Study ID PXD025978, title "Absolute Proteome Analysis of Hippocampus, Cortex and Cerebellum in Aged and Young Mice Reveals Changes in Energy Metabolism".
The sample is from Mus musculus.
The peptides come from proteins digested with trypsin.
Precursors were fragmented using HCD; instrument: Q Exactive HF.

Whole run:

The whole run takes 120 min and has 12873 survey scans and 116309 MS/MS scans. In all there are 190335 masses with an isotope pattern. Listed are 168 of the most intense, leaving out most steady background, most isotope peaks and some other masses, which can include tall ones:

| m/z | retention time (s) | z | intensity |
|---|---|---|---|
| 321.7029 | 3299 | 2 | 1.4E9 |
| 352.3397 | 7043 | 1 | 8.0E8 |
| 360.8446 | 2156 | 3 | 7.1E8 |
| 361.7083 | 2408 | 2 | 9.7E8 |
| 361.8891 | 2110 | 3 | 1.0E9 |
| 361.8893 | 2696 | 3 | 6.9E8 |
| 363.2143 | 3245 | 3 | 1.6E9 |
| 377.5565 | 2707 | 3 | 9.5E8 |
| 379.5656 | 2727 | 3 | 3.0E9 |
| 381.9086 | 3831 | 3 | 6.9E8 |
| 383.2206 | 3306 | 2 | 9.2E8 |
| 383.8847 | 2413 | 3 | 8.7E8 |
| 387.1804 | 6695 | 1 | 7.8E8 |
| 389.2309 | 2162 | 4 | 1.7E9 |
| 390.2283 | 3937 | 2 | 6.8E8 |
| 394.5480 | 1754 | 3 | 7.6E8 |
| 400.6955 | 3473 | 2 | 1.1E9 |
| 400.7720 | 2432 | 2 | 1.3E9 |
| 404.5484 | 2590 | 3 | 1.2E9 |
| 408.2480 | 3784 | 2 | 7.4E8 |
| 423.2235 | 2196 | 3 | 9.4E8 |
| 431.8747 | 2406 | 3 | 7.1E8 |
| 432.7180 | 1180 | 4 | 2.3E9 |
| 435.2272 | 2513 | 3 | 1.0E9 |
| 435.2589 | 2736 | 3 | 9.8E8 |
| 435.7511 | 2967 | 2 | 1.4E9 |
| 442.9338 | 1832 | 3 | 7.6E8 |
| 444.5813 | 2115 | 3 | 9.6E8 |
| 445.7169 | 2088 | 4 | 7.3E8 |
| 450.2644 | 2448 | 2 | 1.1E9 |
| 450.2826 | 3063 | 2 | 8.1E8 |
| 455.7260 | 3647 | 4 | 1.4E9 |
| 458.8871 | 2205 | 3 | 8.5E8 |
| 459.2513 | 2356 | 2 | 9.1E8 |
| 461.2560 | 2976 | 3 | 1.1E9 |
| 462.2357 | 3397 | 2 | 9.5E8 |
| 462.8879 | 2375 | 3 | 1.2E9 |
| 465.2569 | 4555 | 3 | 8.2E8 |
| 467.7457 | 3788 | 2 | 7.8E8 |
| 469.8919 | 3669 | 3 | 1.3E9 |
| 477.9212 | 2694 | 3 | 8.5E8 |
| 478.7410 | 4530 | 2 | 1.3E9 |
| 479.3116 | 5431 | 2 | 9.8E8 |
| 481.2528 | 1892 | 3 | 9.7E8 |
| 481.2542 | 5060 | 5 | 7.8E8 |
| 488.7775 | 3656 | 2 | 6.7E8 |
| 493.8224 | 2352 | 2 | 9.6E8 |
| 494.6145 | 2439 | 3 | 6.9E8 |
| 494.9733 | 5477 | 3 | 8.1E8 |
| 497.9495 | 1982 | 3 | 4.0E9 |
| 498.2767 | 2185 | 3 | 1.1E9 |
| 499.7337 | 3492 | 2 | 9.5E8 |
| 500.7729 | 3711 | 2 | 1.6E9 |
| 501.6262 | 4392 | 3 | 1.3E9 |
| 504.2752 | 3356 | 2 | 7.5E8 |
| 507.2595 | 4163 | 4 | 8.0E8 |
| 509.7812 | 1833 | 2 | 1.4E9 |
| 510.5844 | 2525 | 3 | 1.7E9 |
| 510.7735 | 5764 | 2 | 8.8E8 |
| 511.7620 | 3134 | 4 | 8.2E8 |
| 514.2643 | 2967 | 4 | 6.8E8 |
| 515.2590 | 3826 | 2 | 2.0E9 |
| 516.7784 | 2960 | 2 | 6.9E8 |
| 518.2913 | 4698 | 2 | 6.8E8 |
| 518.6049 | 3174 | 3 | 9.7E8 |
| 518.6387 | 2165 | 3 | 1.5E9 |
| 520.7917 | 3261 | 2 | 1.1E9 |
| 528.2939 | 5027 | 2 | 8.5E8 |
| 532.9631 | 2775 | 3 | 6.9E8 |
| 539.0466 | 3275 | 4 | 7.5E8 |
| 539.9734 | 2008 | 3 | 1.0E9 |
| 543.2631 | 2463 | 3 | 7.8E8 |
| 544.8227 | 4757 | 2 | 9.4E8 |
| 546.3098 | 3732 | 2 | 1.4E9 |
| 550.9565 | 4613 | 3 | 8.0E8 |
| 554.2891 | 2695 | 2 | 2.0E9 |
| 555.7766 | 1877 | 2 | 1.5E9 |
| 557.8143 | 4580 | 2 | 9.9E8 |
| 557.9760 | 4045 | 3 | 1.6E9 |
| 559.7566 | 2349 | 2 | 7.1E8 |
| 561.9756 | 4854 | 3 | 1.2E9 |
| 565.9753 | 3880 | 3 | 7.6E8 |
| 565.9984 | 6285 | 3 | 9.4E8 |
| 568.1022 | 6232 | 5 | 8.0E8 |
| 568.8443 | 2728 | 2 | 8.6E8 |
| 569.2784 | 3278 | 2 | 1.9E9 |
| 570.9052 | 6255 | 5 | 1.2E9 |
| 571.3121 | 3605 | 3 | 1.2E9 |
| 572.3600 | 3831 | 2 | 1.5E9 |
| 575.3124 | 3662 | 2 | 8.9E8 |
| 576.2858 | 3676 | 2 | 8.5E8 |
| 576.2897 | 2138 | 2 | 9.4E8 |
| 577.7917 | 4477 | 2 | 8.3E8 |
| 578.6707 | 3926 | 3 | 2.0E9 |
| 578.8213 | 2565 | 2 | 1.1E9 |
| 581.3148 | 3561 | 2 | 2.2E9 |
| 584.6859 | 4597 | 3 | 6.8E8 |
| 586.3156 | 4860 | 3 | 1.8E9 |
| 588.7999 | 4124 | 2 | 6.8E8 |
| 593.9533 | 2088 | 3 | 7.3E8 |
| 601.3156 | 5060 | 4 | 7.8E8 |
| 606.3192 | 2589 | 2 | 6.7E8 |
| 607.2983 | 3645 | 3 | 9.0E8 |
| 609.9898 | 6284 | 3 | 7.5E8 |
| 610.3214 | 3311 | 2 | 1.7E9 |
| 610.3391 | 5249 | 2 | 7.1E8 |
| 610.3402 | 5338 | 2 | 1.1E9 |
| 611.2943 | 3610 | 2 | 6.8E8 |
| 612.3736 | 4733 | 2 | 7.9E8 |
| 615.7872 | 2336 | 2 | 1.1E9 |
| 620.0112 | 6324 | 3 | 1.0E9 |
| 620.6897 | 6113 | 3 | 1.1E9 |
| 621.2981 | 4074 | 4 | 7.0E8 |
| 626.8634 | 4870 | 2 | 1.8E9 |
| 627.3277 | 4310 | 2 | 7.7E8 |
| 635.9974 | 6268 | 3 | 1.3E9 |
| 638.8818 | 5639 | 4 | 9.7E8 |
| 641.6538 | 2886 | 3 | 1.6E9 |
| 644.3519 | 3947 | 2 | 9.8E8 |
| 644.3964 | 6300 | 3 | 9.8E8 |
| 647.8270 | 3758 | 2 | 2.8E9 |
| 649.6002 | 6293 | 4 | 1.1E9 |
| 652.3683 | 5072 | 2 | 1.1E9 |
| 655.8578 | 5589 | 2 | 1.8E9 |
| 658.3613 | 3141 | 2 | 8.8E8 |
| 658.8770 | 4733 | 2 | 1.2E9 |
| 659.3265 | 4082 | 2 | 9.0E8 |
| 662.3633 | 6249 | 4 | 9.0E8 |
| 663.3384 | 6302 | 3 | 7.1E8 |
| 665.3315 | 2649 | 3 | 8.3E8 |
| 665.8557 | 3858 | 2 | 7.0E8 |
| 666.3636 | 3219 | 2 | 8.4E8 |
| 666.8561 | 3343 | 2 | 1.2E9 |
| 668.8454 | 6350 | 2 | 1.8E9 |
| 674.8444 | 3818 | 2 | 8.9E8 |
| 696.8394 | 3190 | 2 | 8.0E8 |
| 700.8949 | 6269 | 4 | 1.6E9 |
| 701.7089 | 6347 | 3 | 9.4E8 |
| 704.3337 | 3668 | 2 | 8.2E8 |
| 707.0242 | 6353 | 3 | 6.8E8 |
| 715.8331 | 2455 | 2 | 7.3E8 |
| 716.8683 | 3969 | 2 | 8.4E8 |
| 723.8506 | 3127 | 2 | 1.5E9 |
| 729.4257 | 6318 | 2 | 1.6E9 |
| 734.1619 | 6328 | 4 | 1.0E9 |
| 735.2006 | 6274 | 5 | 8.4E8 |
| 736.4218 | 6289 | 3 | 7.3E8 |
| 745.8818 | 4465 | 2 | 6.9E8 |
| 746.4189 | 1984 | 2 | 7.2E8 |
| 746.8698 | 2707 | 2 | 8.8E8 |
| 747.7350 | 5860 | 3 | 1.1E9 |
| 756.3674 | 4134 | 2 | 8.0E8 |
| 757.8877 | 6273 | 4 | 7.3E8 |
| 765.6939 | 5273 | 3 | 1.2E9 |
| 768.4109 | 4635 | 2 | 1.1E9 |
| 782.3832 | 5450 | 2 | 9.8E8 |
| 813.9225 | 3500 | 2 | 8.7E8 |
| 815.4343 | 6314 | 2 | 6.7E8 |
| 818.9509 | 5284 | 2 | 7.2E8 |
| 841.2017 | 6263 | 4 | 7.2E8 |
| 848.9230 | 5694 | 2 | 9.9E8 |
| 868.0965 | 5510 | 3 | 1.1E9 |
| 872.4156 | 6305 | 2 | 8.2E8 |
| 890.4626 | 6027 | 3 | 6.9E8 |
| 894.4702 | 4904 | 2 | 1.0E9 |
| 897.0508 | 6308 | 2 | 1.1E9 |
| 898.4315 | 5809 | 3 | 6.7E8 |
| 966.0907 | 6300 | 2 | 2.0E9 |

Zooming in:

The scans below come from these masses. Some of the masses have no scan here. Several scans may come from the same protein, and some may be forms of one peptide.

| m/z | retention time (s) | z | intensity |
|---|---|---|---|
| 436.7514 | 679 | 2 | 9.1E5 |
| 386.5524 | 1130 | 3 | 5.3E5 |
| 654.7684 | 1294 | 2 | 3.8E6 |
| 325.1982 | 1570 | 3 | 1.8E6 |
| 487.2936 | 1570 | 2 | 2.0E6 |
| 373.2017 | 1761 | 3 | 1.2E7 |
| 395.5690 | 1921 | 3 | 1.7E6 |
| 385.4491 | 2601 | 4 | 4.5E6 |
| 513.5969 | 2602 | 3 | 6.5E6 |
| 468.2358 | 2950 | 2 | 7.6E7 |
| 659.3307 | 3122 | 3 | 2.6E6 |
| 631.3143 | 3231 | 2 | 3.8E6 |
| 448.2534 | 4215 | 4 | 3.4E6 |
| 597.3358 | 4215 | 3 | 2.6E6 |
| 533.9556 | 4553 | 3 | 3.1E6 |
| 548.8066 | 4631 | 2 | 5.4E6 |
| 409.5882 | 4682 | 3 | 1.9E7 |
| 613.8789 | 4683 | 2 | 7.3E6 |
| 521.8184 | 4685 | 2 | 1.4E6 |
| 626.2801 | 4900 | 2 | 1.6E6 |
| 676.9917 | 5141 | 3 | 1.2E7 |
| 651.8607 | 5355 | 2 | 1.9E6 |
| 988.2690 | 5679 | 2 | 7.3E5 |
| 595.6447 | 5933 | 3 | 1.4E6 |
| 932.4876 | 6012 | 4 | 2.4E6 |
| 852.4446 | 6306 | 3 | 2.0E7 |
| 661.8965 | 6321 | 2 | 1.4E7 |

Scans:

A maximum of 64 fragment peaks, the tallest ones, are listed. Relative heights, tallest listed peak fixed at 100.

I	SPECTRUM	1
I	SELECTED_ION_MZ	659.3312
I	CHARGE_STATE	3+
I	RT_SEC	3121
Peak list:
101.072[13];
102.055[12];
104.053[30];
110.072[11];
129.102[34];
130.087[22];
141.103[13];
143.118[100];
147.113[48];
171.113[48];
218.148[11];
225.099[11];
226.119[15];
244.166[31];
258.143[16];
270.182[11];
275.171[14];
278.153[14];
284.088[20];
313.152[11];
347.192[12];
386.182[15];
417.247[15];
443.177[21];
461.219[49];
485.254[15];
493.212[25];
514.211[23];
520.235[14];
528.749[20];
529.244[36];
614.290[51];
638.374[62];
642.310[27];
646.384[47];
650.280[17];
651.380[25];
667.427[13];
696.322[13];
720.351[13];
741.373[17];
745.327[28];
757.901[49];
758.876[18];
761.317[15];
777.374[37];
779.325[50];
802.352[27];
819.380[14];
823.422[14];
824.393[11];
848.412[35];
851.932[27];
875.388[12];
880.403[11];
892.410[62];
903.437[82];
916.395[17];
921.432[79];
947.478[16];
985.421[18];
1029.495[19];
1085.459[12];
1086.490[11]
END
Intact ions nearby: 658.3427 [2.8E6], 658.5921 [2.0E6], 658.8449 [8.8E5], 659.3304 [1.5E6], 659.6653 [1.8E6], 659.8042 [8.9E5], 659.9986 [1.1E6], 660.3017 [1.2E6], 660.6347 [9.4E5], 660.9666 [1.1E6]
Assigned peaks: immonium Q 101.072; immonium E 102.055; immonium M 104.053; y(1)-18 129.102; y(1)-17 130.087; a(2) 143.118; y(1) 147.113; b(2) 171.113; y(2)-17 258.143; internal VVA 270.182; y(2) 275.171; y(4) 417.247; y(7) 720.351; y(16)^2 757.901; y(8) 777.374; y(17)^2 823.422; y(9) 848.412; y(18)^2 851.932; y(19)^2 903.437; y(10) 947.478; b(11) 1029.495
Interpretation: GLCGMGGPRTVVAGSSEAAQK
Assignment confidence: near certain

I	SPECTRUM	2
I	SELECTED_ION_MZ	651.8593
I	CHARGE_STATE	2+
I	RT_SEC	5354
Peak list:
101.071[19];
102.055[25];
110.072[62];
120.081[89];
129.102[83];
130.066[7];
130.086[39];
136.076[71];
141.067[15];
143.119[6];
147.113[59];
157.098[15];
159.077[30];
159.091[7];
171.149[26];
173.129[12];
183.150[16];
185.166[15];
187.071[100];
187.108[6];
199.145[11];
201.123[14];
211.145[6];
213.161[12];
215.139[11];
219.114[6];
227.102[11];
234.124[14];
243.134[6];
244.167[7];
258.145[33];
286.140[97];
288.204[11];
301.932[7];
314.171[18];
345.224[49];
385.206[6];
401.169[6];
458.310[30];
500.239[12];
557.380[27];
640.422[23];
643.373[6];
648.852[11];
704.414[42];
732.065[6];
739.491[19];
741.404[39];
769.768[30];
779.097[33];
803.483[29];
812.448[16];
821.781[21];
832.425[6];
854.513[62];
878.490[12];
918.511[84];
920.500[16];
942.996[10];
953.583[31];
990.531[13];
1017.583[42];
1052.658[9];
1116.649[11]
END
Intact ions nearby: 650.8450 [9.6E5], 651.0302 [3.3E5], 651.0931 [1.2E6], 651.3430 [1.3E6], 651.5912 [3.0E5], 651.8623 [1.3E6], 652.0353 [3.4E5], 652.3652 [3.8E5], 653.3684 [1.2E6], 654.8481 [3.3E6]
Assigned peaks: immonium E 102.055; a(2) 159.077; b(2) 187.071; a(3) 258.145; b(3) 286.140; y(2) 288.204; internal VVD 314.171; y(3) 345.224; b(4) 385.206; y(4) 458.310; b(5) 500.239; y(5) 557.380; y(6) 704.414; y(7) 803.483; y(8)-64 854.513; y(8) 918.511; y(9)-64 953.583; y(9) 1017.583; y(10) 1116.649
Interpretation: GEVVDVM[Oxidation]VIGRL
Assignment confidence: near certain

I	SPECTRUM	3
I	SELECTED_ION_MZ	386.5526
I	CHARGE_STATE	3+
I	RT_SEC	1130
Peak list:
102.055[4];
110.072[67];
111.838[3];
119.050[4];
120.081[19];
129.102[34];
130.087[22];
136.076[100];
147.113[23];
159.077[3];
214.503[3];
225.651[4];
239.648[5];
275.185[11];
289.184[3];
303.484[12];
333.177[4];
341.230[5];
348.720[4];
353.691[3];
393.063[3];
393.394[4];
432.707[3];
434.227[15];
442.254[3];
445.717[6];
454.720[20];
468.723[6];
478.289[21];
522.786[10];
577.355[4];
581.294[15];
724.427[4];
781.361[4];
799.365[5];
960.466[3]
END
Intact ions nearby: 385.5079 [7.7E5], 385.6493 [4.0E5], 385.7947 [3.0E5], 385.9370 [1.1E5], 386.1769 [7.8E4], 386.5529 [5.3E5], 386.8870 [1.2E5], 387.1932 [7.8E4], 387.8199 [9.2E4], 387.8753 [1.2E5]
Assigned peaks: immonium E 102.055; immonium H 110.072; immonium F 120.081; y(1)-18 129.102; y(1)-17 130.087; y(1) 147.113; internal TG 159.077; b(4)^2 239.648; b(5)^2 289.184; y(3) 333.177; b(3) 341.230; y(4) 434.227; b(4) 478.289; y(9)^2 522.786; b(5) 577.355; y(5) 581.294; b(6) 724.427
Interpretation: LARHVFTGEK
Assignment confidence: near certain

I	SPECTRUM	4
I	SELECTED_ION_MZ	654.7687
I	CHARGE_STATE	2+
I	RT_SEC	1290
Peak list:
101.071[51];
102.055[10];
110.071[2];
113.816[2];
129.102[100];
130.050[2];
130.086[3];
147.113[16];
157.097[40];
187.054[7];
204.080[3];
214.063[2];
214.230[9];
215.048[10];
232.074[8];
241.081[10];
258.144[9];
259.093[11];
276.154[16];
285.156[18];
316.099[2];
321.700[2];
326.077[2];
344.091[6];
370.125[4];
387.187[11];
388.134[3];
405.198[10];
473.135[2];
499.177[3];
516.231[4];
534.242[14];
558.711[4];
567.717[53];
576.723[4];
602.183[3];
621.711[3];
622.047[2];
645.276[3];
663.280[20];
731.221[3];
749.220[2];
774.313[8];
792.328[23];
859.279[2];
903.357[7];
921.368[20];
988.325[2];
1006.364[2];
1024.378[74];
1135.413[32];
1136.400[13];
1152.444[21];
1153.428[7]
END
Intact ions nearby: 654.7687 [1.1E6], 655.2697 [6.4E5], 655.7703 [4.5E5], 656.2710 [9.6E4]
Assigned peaks: immonium Q 101.071; immonium E 102.055; a(2) 129.102; y(1)-17 130.086; y(1) 147.113; b(2) 157.097; internal QC-28 204.080; internal QC 232.074; internal EE-18 241.081; y(2)-18 258.144; internal EE 259.093; y(2) 276.154; b(3) 285.156; internal EEE-18 370.125; y(3)-18 387.187; internal EEE 388.134; y(3) 405.198; y(4)-18 516.231; y(4) 534.242; y(9)-18^2 567.717; y(9)^2 576.723; y(5)-18 645.276; y(5) 663.280; y(6)-18 774.313; y(6) 792.328; y(7)-18 903.357; y(7) 921.368; y(8)-18 1006.364; y(8) 1024.378; y(9)-17 1135.413; y(9) 1152.444
Interpretation: GVQCEEEEEEK
Assignment confidence: near certain

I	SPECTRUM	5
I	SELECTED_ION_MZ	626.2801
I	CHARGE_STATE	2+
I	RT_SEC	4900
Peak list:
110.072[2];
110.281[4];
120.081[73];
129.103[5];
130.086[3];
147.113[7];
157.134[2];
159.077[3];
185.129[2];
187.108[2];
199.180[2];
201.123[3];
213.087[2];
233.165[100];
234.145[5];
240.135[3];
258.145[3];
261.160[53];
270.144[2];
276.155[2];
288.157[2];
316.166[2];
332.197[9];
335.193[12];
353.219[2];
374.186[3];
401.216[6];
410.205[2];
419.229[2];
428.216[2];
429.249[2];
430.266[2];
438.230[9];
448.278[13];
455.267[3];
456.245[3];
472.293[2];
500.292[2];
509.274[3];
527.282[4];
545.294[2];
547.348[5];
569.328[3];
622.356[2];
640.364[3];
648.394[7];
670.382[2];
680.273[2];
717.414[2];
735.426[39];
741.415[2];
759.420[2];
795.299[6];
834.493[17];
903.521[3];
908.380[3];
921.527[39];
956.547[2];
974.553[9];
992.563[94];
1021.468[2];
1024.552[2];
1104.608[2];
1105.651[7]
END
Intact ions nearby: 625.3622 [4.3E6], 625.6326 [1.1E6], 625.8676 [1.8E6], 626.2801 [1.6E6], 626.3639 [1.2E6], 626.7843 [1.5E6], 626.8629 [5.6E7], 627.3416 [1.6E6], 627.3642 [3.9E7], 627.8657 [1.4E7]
Assigned peaks: y(1)-18 129.103; y(1)-17 130.086; y(1) 147.113; b(2)-18 213.087; y(2)-18 258.145; y(2) 276.155; y(5) 680.273; y(6) 795.299; y(7) 908.380; y(8) 1021.468
Interpretation: ETLIDWCDEK
Assignment confidence: very likely
Likely interfering peptide: FLASVSTVLTSK (2+), giving y(2) 234.145; b(2) 261.160; b(3) 332.197; y(3) 335.193; b(4) 419.229; y(4) 448.278; y(5) 547.348; y(6) 648.394; y(7) 735.426; y(8) 834.493; y(9) 921.527; y(10) 992.563; y(11) 1105.651

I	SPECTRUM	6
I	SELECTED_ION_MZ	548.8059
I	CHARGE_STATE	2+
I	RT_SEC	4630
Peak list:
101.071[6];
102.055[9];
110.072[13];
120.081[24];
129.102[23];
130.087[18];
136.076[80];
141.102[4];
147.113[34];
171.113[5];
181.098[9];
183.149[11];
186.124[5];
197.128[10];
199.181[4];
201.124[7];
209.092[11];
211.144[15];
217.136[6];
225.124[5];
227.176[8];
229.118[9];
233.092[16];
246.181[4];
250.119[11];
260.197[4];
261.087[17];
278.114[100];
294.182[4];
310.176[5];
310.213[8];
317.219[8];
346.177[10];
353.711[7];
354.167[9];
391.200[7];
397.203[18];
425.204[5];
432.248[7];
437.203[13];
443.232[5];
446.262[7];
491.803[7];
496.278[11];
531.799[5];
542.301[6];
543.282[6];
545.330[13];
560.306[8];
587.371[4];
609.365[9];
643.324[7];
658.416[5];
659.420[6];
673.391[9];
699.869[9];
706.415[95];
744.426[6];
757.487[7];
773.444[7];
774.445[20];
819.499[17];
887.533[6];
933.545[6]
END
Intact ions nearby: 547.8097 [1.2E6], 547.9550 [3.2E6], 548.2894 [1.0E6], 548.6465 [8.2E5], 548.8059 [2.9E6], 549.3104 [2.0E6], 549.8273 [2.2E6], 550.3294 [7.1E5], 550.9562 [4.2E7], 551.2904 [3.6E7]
Assigned peaks: y(1)-18 129.102; y(1)-17 130.087; immonium Y 136.076; y(1) 147.113; internal IP-28 183.149; internal IP 211.144; a(2) 250.119; b(2)-17 261.087; b(2) 278.114; y(2) 310.176; internal PLV 310.213; y(6)^2 353.711; b(3) 391.200; y(3) 397.203; y(4) 496.278; internal PLVSY 560.306; y(5) 609.365; y(6) 706.415; y(7) 819.499; y(8) 933.545
Interpretation: YNIPLVSYK
Assignment confidence: near certain

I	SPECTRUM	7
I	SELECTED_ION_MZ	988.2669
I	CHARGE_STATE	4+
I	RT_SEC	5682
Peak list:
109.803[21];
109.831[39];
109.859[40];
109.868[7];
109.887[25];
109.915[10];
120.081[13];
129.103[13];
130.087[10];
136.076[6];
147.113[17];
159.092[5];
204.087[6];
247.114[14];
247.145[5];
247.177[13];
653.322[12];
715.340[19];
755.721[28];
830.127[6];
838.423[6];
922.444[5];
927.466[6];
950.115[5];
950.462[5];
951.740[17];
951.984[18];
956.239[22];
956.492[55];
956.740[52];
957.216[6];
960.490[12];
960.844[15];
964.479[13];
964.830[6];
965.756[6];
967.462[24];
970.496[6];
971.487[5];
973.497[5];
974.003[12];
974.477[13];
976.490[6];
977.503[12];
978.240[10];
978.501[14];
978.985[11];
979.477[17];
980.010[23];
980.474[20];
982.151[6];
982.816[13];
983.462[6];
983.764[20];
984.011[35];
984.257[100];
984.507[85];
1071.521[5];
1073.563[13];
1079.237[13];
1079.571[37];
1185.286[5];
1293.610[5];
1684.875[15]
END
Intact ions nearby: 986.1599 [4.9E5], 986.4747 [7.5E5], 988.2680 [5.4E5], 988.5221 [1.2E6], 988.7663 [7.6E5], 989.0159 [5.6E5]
Assigned peaks: -
Interpretation: no reliable match

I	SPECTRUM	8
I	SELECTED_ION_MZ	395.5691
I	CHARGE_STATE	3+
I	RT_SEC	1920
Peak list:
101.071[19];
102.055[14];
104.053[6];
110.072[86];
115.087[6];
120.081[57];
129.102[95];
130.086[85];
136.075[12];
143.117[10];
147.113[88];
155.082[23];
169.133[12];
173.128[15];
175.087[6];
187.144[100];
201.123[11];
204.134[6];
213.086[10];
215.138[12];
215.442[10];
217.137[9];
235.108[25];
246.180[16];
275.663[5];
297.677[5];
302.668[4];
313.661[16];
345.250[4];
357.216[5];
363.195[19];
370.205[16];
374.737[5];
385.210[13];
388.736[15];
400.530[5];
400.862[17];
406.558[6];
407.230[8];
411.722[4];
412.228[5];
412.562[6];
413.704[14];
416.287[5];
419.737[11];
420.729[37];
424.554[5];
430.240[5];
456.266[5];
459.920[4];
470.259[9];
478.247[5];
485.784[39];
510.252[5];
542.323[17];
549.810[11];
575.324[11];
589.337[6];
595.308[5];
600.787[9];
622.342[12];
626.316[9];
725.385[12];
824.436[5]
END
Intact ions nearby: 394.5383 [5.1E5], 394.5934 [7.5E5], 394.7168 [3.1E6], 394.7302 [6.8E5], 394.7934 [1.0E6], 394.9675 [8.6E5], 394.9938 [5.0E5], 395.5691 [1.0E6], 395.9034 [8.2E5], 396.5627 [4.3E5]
Assigned peaks: immonium H 110.072; immonium F 120.081; y(1)-18 129.102; y(1)-17 130.086; y(1) 147.113; y(3)^2 173.128; a(2) 187.144; b(2) 215.138; y(2) 246.180; b(6)-18^2 302.668; y(3) 345.250; b(7)^2 385.210; b(8)-18^2 411.722; y(4) 416.287; b(8)^2 420.729; b(9)^2 470.259; y(9)^2 485.784; y(10)^2 542.323; b(6) 622.342
Interpretation: TLGRGHFAVVK
Assignment confidence: near certain

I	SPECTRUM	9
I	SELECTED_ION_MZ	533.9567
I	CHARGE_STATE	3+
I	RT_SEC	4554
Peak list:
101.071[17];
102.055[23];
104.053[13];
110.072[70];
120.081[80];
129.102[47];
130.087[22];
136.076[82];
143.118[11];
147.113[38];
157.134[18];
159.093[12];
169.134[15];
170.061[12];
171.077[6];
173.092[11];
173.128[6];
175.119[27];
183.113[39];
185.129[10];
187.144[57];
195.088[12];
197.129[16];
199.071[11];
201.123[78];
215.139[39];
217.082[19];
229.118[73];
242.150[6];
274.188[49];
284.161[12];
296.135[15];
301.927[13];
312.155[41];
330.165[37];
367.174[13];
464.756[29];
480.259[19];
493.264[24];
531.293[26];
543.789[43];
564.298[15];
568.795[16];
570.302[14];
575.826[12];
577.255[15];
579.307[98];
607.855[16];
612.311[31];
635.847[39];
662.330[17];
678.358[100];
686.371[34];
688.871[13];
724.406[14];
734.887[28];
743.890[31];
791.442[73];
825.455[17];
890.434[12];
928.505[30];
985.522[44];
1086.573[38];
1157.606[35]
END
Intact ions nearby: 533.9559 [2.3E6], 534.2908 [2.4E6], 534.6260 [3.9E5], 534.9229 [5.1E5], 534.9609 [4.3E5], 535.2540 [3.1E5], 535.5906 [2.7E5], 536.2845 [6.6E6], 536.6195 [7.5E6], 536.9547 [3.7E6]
Assigned peaks: immonium Q 101.071; immonium E 102.055; immonium H 110.072; immonium F 120.081; internal LA-28 157.134; internal AT 173.092; y(1) 175.119; internal LA 185.129; internal TL-28 187.144; internal GH 195.088; internal TL-18 197.129; internal DT-18 199.071; a(2) 201.123; internal TL 215.139; internal DT 217.082; b(2) 229.118; y(2) 274.188; internal TGH 296.135; b(3)-18 312.155; b(3) 330.165; internal ATGH 367.174; y(7)^2 464.756; y(8)^2 493.264; y(4) 531.293; y(9)^2 543.789; y(10)-18^2 570.302; y(10)^2 579.307; y(11)^2 635.847; y(5) 678.358; y(12)^2 686.371; y(13)-18^2 734.887; y(13)^2 743.890; y(6) 791.442; y(7) 928.505; y(8) 985.522; y(9) 1086.573; y(10) 1157.606
Interpretation: LDTLATGHLFQEVR
Assignment confidence: near certain

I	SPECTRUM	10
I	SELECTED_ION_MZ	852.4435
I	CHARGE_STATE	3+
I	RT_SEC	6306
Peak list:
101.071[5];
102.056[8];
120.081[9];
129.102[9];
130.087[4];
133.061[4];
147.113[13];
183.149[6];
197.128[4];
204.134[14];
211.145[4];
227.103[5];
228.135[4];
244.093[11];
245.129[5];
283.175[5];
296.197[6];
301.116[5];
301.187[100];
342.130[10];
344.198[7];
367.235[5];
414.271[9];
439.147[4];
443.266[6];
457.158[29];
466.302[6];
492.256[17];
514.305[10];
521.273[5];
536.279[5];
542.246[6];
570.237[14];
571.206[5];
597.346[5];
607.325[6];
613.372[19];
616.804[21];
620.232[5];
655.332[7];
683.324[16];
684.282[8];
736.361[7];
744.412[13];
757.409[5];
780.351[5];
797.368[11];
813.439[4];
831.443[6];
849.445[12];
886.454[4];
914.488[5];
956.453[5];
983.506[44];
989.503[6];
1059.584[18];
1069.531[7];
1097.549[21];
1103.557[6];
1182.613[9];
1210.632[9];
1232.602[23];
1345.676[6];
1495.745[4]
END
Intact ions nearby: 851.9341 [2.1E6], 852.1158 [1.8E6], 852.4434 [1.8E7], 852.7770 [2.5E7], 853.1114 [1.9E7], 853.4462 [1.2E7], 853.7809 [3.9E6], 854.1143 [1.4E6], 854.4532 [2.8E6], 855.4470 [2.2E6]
Assigned peaks: immonium E 102.056; immonium F 120.081; y(1)-18 129.102; y(1)-17 130.087; y(1) 147.113; internal LP-28 183.149; internal PV 197.128; y(2) 204.134; internal LP 211.145; internal PE 227.103; internal LN 228.135; internal NE 244.093; b(2) 245.129; y(3)-18 283.175; internal PVV 296.197; internal GNE 301.116; y(3) 301.187; internal PED 342.130; b(3) 344.198; internal PVVA 367.235; y(4) 414.271; b(4) 443.266; internal PEDD 457.158; internal PVVAV 466.302; y(9)^2 492.256; b(5) 514.305; internal PEDDL 570.237; internal PVVAVM 597.346; b(6) 613.372; internal PEDDLL 683.324; b(7) 744.412; y(7) 757.409; b(8)-18 813.439; b(8) 831.443; y(8) 886.454; b(9)-18 914.488; y(9) 983.506; y(10) 1097.549; b(11) 1103.557; y(11) 1210.632; b(12) 1232.602; b(13) 1345.676
Interpretation: FPVVAVMSTGNELLNPEDDLLPGK
Assignment confidence: very likely

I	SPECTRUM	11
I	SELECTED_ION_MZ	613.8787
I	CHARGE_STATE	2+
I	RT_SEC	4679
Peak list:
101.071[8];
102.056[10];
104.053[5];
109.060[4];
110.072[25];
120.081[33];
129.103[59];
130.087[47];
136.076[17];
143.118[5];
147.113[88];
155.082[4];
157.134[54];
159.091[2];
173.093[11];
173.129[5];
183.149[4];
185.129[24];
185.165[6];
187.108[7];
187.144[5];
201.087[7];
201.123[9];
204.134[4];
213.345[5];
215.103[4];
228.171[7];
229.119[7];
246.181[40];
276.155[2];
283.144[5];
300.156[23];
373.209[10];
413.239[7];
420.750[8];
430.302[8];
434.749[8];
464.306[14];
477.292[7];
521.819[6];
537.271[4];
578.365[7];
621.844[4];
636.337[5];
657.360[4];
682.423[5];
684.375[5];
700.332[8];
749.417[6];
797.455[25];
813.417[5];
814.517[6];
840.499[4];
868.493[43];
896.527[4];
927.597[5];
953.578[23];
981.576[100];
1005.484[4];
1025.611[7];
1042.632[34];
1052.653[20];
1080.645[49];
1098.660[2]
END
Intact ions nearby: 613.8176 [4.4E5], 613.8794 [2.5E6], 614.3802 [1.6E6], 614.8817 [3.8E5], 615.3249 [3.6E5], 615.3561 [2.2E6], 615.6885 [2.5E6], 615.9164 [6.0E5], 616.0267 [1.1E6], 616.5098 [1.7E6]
Assigned peaks: y(1)-18 129.103; y(1)-17 130.087; y(1) 147.113; a(2) 157.134; b(2) 185.129; internal ID-28 201.123; y(2)-18 228.171; internal ID 229.119; y(2) 246.181; b(3) 300.156; b(4) 413.239; y(4) 430.302; b(8)^2 434.749; y(8)^2 464.306; y(9)^2 521.819; y(10)^2 578.365; b(6) 682.423; b(7) 797.455; y(7) 814.517; a(8) 840.499; b(8) 868.493; y(8) 927.597; a(9) 953.578; b(9) 981.576; y(9)-17 1025.611; y(9) 1042.632; a(10) 1052.653; b(10) 1080.645
Interpretation: AIDLLRDAIVK
Assignment confidence: near certain

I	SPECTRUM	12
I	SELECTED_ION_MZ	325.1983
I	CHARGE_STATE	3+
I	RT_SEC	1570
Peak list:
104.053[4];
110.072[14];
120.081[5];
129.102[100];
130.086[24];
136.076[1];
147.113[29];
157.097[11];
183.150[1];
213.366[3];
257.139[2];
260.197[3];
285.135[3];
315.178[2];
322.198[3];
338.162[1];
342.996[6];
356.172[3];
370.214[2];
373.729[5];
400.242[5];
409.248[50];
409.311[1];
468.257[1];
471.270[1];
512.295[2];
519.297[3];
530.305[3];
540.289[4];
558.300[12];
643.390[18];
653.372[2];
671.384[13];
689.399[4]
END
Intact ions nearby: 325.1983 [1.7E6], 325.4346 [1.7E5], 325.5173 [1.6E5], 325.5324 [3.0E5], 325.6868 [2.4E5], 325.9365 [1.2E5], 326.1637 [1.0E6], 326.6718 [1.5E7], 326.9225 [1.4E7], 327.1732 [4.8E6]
Assigned peaks: a(2) 129.102; y(1)-17 130.086; y(1) 147.113; b(2) 157.097; y(2) 260.197; internal ASR 315.178; y(7)^2 373.729; y(8)-18^2 400.242; y(8)^2 409.248; b(5) 471.270
Interpretation: GVASRVGSLK
Assignment confidence: near certain

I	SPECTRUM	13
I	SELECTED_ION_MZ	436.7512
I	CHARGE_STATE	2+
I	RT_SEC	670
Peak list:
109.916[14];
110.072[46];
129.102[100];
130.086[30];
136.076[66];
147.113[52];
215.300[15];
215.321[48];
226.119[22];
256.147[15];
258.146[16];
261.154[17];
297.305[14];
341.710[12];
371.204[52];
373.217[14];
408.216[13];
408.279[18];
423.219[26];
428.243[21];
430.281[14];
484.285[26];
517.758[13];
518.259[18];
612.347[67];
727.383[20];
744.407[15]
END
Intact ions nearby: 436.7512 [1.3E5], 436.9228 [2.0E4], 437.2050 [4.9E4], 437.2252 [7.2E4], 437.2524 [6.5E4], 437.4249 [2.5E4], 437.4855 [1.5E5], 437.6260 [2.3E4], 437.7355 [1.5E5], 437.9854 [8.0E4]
Assigned peaks: -
Interpretation: unidentified

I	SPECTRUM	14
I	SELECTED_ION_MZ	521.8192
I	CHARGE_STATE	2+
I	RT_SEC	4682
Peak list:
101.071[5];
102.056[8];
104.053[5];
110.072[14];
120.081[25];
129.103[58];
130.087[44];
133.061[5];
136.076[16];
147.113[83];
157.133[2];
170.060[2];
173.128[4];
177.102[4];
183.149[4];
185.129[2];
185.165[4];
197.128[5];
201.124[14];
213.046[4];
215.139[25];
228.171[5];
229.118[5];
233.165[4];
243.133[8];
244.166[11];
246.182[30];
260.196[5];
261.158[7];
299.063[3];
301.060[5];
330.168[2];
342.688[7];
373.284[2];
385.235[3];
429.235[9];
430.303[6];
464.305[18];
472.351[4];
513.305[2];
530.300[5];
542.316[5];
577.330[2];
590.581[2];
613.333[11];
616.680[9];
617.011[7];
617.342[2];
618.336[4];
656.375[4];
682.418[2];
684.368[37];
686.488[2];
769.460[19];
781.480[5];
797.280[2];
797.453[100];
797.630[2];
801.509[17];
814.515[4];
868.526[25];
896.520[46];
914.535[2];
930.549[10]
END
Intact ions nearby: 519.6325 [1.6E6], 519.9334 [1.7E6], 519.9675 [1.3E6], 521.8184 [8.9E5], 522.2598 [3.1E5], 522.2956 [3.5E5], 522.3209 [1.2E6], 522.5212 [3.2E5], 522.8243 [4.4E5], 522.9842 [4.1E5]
Against scan 11, this peptide measures about 184.12 Da lighter. The two peak together, so the shorter may have broken off the longer in the ion source. The peaks in common include scan 11's y(1), y(2), y(4), y(7) and y(8)^2. Shifted by that mass, divided by the ion's charge: that scan's b(4) to 229.118 (b(2) here), b(7) to 613.333 (b(5) here), b(8) to 684.368 (b(6) here), b(8)^2 to 342.688 (b(6)^2 here), b(9) to 797.453 (b(7) here).
Assigned peaks: y(1)-18 129.103; y(1)-17 130.087; y(1) 147.113; internal AI-28 157.133; internal AI 185.129; a(2) 201.124; y(2)-18 228.171; b(2) 229.118; y(2) 246.182; b(6)^2 342.688; y(4) 430.303; y(8)^2 464.305; precursor-17^2 513.305; b(5) 613.333; a(6) 656.375; b(6) 684.368; a(7) 769.460; b(7) 797.453; y(7) 814.515; a(8) 868.526; b(8) 896.520
Interpretation: DLLRDAIVK
Assignment confidence: near certain

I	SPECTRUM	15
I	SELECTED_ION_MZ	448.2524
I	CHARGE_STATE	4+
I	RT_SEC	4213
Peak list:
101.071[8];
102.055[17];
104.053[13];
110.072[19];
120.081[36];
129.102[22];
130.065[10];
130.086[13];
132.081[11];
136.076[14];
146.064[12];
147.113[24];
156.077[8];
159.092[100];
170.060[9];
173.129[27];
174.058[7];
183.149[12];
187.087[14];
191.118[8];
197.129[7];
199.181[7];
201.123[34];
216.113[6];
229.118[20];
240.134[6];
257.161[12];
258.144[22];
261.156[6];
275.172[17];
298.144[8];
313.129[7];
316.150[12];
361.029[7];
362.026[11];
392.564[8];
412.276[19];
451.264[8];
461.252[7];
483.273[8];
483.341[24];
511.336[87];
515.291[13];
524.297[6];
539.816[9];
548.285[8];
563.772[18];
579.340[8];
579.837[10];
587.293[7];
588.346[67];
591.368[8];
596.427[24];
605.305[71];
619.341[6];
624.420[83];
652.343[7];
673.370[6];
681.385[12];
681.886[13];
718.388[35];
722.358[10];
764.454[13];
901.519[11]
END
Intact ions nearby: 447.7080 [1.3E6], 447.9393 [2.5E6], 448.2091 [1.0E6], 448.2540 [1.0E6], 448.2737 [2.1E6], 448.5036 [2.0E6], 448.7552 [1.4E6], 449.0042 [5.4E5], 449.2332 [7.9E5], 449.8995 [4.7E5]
Assigned peaks: immonium Q 101.071; immonium E 102.055; immonium H 110.072; immonium F 120.081; y(1)-18 129.102; y(1)-17 130.086; y(1) 147.113; immonium W 159.092; a(2) 201.123; b(2) 229.118; y(2)-18 257.161; y(2)-17 258.144; y(2) 275.172; b(3)-18 298.144; b(3) 316.150; y(9)^3 392.564; y(7)^2 483.273; y(8)^2 539.816; y(9)-17^2 579.837; y(9)^2 588.346; y(10)^2 681.385; y(10)^2 13C 681.886; internal PIFRIH 764.454
Interpretation: VESLWPIFRIHHQK
Assignment confidence: near certain
Likely interfering peptide: RVVGVLLGSWQK (3+), giving y(3) 461.252; b(5) 511.336; y(4) 548.285; y(5) 605.305; b(6) 624.420; y(6) 718.388

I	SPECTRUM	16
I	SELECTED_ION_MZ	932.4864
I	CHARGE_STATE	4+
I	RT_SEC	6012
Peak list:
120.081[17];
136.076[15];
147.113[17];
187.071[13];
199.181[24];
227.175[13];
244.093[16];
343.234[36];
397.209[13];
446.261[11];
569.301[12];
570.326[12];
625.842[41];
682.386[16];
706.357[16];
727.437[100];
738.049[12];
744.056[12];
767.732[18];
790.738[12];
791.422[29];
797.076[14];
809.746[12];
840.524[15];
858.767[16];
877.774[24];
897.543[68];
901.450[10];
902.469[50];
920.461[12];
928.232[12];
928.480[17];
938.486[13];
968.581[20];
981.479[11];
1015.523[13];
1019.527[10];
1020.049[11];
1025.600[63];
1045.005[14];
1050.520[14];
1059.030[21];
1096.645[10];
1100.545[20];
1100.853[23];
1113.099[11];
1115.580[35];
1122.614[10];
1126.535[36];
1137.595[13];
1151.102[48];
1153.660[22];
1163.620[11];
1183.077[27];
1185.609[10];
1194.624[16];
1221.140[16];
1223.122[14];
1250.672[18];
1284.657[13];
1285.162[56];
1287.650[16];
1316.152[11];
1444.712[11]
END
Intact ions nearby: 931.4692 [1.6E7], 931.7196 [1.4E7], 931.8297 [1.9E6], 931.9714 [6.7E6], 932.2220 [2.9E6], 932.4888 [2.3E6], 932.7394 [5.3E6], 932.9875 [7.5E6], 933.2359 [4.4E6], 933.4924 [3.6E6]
Assigned peaks: y(1) 147.113; internal GE 187.071; internal LI-28 199.181; internal LI 227.175; internal GEG 244.093; internal PALD 397.209; y(4) 446.261; b(21)^3 706.357; y(7) 727.437; b(22)^3 744.056; b(23)^3 767.732; y(8) 840.524; b(26)^3 858.767; b(27)^3 877.774; y(9) 897.543; b(28)^3 901.450; b(18)^2 902.469; b(29)^3 920.461; precursor-17^4 928.232; precursor-17^4 13C 928.480; y(10) 968.581; b(20)^2 1015.523; y(11) 1025.600; b(21)-17^2 1050.520; b(21)^2 1059.030; y(12) 1096.645; b(22)^2 1115.580; b(23)^2 1151.102; y(13) 1153.660; b(24)-18^2 1185.609; b(24)^2 1194.624; b(25)^2 1223.122; b(26)^2 1287.650; b(27)^2 1316.152
Interpretation: [Acetyl]-GTPGEGLGRCSHALIRGVPESLASGEGAGAGLPALDLAK
Assignment confidence: very likely

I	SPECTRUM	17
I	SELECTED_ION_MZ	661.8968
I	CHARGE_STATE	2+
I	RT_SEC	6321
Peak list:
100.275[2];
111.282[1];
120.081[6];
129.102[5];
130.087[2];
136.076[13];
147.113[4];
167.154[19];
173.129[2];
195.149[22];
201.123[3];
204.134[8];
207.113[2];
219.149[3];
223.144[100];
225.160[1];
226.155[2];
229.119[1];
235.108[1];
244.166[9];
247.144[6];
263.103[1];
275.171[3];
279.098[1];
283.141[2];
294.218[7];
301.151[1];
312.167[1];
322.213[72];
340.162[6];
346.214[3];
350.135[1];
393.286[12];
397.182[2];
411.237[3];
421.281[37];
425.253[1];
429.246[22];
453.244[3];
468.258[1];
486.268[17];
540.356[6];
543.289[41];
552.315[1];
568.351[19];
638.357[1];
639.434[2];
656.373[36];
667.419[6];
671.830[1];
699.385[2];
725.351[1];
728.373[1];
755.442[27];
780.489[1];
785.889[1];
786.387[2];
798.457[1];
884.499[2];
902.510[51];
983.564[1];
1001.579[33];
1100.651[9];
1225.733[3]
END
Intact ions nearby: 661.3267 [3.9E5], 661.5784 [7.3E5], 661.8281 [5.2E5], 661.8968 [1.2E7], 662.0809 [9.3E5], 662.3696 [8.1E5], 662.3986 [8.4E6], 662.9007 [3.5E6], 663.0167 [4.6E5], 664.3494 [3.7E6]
Assigned peaks: -
Interpretation: no confident match

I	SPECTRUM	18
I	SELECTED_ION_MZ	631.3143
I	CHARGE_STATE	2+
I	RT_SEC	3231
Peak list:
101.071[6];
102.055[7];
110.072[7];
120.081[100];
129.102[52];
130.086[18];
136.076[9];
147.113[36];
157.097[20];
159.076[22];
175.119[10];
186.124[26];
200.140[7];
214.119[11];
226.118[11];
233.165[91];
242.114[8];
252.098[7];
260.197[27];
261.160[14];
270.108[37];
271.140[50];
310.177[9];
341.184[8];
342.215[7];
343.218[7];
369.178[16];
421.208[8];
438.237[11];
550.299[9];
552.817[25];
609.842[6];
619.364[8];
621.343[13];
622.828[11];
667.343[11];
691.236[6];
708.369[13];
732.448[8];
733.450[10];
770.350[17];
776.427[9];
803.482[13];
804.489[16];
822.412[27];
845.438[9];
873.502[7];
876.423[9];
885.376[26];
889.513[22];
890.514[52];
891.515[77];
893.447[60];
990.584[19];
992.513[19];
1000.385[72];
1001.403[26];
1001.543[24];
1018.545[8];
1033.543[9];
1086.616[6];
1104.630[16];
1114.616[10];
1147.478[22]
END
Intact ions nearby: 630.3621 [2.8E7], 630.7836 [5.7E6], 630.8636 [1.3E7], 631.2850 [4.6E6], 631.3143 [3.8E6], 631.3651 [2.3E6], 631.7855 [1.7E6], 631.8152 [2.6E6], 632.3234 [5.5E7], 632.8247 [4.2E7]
Assigned peaks: immonium Q 101.071; immonium H 110.072; y(1)-18 129.102; y(1)-17 130.086; immonium Y 136.076; y(1) 147.113; b(2) 159.076; y(2) 310.177; y(3)-17 421.208; y(3) 438.237; y(5) 667.343
Interpretation: TGHTTPTQQYK
Assignment confidence: likely

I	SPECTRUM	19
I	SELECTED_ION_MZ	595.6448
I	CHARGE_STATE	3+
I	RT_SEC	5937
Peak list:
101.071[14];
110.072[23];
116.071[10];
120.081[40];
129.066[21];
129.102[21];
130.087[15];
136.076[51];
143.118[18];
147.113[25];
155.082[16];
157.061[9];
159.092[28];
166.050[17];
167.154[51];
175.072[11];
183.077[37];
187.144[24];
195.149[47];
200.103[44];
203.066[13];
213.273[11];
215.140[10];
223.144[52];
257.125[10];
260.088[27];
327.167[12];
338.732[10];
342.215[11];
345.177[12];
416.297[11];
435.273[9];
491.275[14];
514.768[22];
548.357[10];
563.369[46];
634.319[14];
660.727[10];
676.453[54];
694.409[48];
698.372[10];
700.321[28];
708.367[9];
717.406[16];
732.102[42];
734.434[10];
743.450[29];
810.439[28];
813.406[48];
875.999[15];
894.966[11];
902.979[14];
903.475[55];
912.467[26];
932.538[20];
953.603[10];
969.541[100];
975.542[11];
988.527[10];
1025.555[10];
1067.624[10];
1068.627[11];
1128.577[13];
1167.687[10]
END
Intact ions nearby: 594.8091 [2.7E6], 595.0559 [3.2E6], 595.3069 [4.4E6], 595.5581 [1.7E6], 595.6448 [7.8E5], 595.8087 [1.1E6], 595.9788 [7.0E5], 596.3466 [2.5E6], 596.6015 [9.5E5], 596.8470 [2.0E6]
Assigned peaks: a(2) 101.071; immonium H 110.072; b(2) 129.066; b(3) 200.103; b(4) 257.125; y(6) 700.321; y(13)^2 708.367; y(7) 813.406; y(8) 912.467; y(9) 1025.555; y(10) 1128.577
Interpretation: AGAGLSSLCLVLSTRPHC
Assignment confidence: near certain

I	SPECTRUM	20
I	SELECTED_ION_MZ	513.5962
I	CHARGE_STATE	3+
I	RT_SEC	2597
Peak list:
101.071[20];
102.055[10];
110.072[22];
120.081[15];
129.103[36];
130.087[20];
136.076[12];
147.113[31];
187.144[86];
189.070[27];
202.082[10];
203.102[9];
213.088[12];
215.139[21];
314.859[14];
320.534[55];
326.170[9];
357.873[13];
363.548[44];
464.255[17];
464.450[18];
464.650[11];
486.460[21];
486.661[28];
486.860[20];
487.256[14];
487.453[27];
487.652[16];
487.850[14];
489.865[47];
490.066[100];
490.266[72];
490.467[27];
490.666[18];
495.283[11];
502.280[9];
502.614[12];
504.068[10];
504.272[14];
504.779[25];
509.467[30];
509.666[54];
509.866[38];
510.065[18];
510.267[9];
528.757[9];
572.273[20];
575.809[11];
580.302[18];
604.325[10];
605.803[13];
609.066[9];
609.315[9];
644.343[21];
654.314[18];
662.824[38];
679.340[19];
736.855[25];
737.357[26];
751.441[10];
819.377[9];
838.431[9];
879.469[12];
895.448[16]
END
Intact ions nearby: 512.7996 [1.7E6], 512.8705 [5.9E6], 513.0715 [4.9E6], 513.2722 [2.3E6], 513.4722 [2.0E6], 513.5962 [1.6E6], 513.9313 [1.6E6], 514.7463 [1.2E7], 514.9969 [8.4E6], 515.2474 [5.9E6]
Assigned peaks: immonium H 110.072; y(1)-18 129.103; y(1)-17 130.087; y(1) 147.113; a(2) 187.144; b(2) 215.139; y(4) 604.325; y(10)^2 605.803; y(11)-17^2 654.314; y(11)^2 662.824; y(6) 838.431; y(7) 895.448
Interpretation: TLNSDLGPHWRDK
Assignment confidence: near certain

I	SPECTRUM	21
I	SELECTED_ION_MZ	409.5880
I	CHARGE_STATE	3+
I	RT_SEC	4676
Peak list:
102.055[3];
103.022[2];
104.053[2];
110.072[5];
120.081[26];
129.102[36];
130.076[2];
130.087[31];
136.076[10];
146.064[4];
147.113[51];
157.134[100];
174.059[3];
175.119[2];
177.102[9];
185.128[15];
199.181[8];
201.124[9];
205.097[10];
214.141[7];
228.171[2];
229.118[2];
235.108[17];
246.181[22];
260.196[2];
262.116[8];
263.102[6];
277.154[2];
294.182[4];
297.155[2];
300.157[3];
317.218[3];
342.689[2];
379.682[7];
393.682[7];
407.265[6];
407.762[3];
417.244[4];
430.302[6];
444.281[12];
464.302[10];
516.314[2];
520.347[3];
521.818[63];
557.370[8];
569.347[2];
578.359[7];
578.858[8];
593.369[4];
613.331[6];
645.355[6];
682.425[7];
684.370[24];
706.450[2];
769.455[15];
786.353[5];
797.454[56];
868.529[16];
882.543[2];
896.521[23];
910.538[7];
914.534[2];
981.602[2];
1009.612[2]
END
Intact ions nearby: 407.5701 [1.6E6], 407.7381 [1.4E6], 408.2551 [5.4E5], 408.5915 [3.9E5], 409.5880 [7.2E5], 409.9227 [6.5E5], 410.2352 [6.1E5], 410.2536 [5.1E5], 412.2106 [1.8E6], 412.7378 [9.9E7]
Same neutral mass as scan 11, at another charge and at about the same time. Shared peaks include that scan's b(6), b(7), y(1), y(2), y(4), y(8)^2, y(9)^2 and y(10)^2.
Assigned peaks: y(1)-18 129.102; y(1)-17 130.087; y(1) 147.113; a(2) 157.134; b(2) 185.128; internal ID-28 201.124; y(2)-18 228.171; internal ID 229.118; y(2) 246.181; b(3) 300.157; y(7)^2 407.762; y(4) 430.302; y(8)^2 464.302; y(9)^2 521.818; y(10)^2 578.359; y(10)^2 13C 578.858; b(6) 682.425; a(7) 769.455; b(7) 797.454
Interpretation: AIDLLRDAIVK
Assignment confidence: very likely

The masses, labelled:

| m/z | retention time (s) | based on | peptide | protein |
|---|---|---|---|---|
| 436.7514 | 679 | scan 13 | unlabelled | - |
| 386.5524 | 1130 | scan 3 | LARHVFTGEK | Snrk |
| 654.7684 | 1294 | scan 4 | GVQCEEEEEEK | Gphn |
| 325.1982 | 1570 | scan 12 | GVASRVGSLK | Gphn |
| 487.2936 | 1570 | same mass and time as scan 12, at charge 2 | GVASRVGSLK | Gphn |
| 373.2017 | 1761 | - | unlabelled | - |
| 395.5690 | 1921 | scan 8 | TLGRGHFAVVK | Snrk |
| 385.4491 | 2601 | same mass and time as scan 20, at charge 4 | TLNSDLGPHWRDK | Coq8a |
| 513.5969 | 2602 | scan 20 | TLNSDLGPHWRDK | Coq8a |
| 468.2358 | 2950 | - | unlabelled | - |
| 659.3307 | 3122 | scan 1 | GLCGMGGPRTVVAGSSEAAQK | Ddah2 |
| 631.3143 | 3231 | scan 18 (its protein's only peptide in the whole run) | TGHTTPTQQYK (uncertain) | Arf4os, if the peptide is right (rests on one peptide) |
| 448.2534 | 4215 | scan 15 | VESLWPIFRIHHQK | Bud31 |
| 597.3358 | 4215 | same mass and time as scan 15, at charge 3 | VESLWPIFRIHHQK | Bud31 |
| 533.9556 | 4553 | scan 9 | LDTLATGHLFQEVR | Snrk |
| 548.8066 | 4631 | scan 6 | YNIPLVSYK | Snrk |
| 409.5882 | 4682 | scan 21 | AIDLLRDAIVK | Gphn |
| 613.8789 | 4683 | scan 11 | AIDLLRDAIVK | Gphn |
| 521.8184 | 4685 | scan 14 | DLLRDAIVK | Gphn |
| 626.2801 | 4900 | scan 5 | ETLIDWCDEK | Gphn |
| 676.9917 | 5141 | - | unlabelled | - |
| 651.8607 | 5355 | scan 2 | GEVVDVM[Oxidation]VIGRL | Gphn |
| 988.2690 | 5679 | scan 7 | unlabelled | - |
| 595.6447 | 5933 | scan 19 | AGAGLSSLCLVLSTRPHC | Ddah2 |
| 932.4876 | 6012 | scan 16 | [Acetyl]-GTPGEGLGRCSHALIRGVPESLASGEGAGAGLPALDLAK | Ddah2 |
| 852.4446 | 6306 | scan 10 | FPVVAVMSTGNELLNPEDDLLPGK | Gphn |
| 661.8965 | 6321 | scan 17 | unlabelled | - |

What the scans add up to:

- Scans 1, 16 and 19: 3 peptides of Putative hydrolase DDAH2 (Ddah2, Q99LD8). These scans cover residues 2-40, 174-194 and 268-285 of its 285 residues.
- Scans 2, 4, 5, 10, 11, 12, 14 and 21: 7 peptides of Gephyrin (Gphn, Q8BUV3). These scans cover residues 68-77, 165-175, 209-219, 298-307, 531-554 and 758-769 of its 769 residues.
- Scans 3, 6, 8 and 9: 4 peptides of SNF-related serine/threonine-protein kinase (Snrk, Q8VDU5). These scans cover residues 21-41, 52-65 and 280-288 of its 748 residues.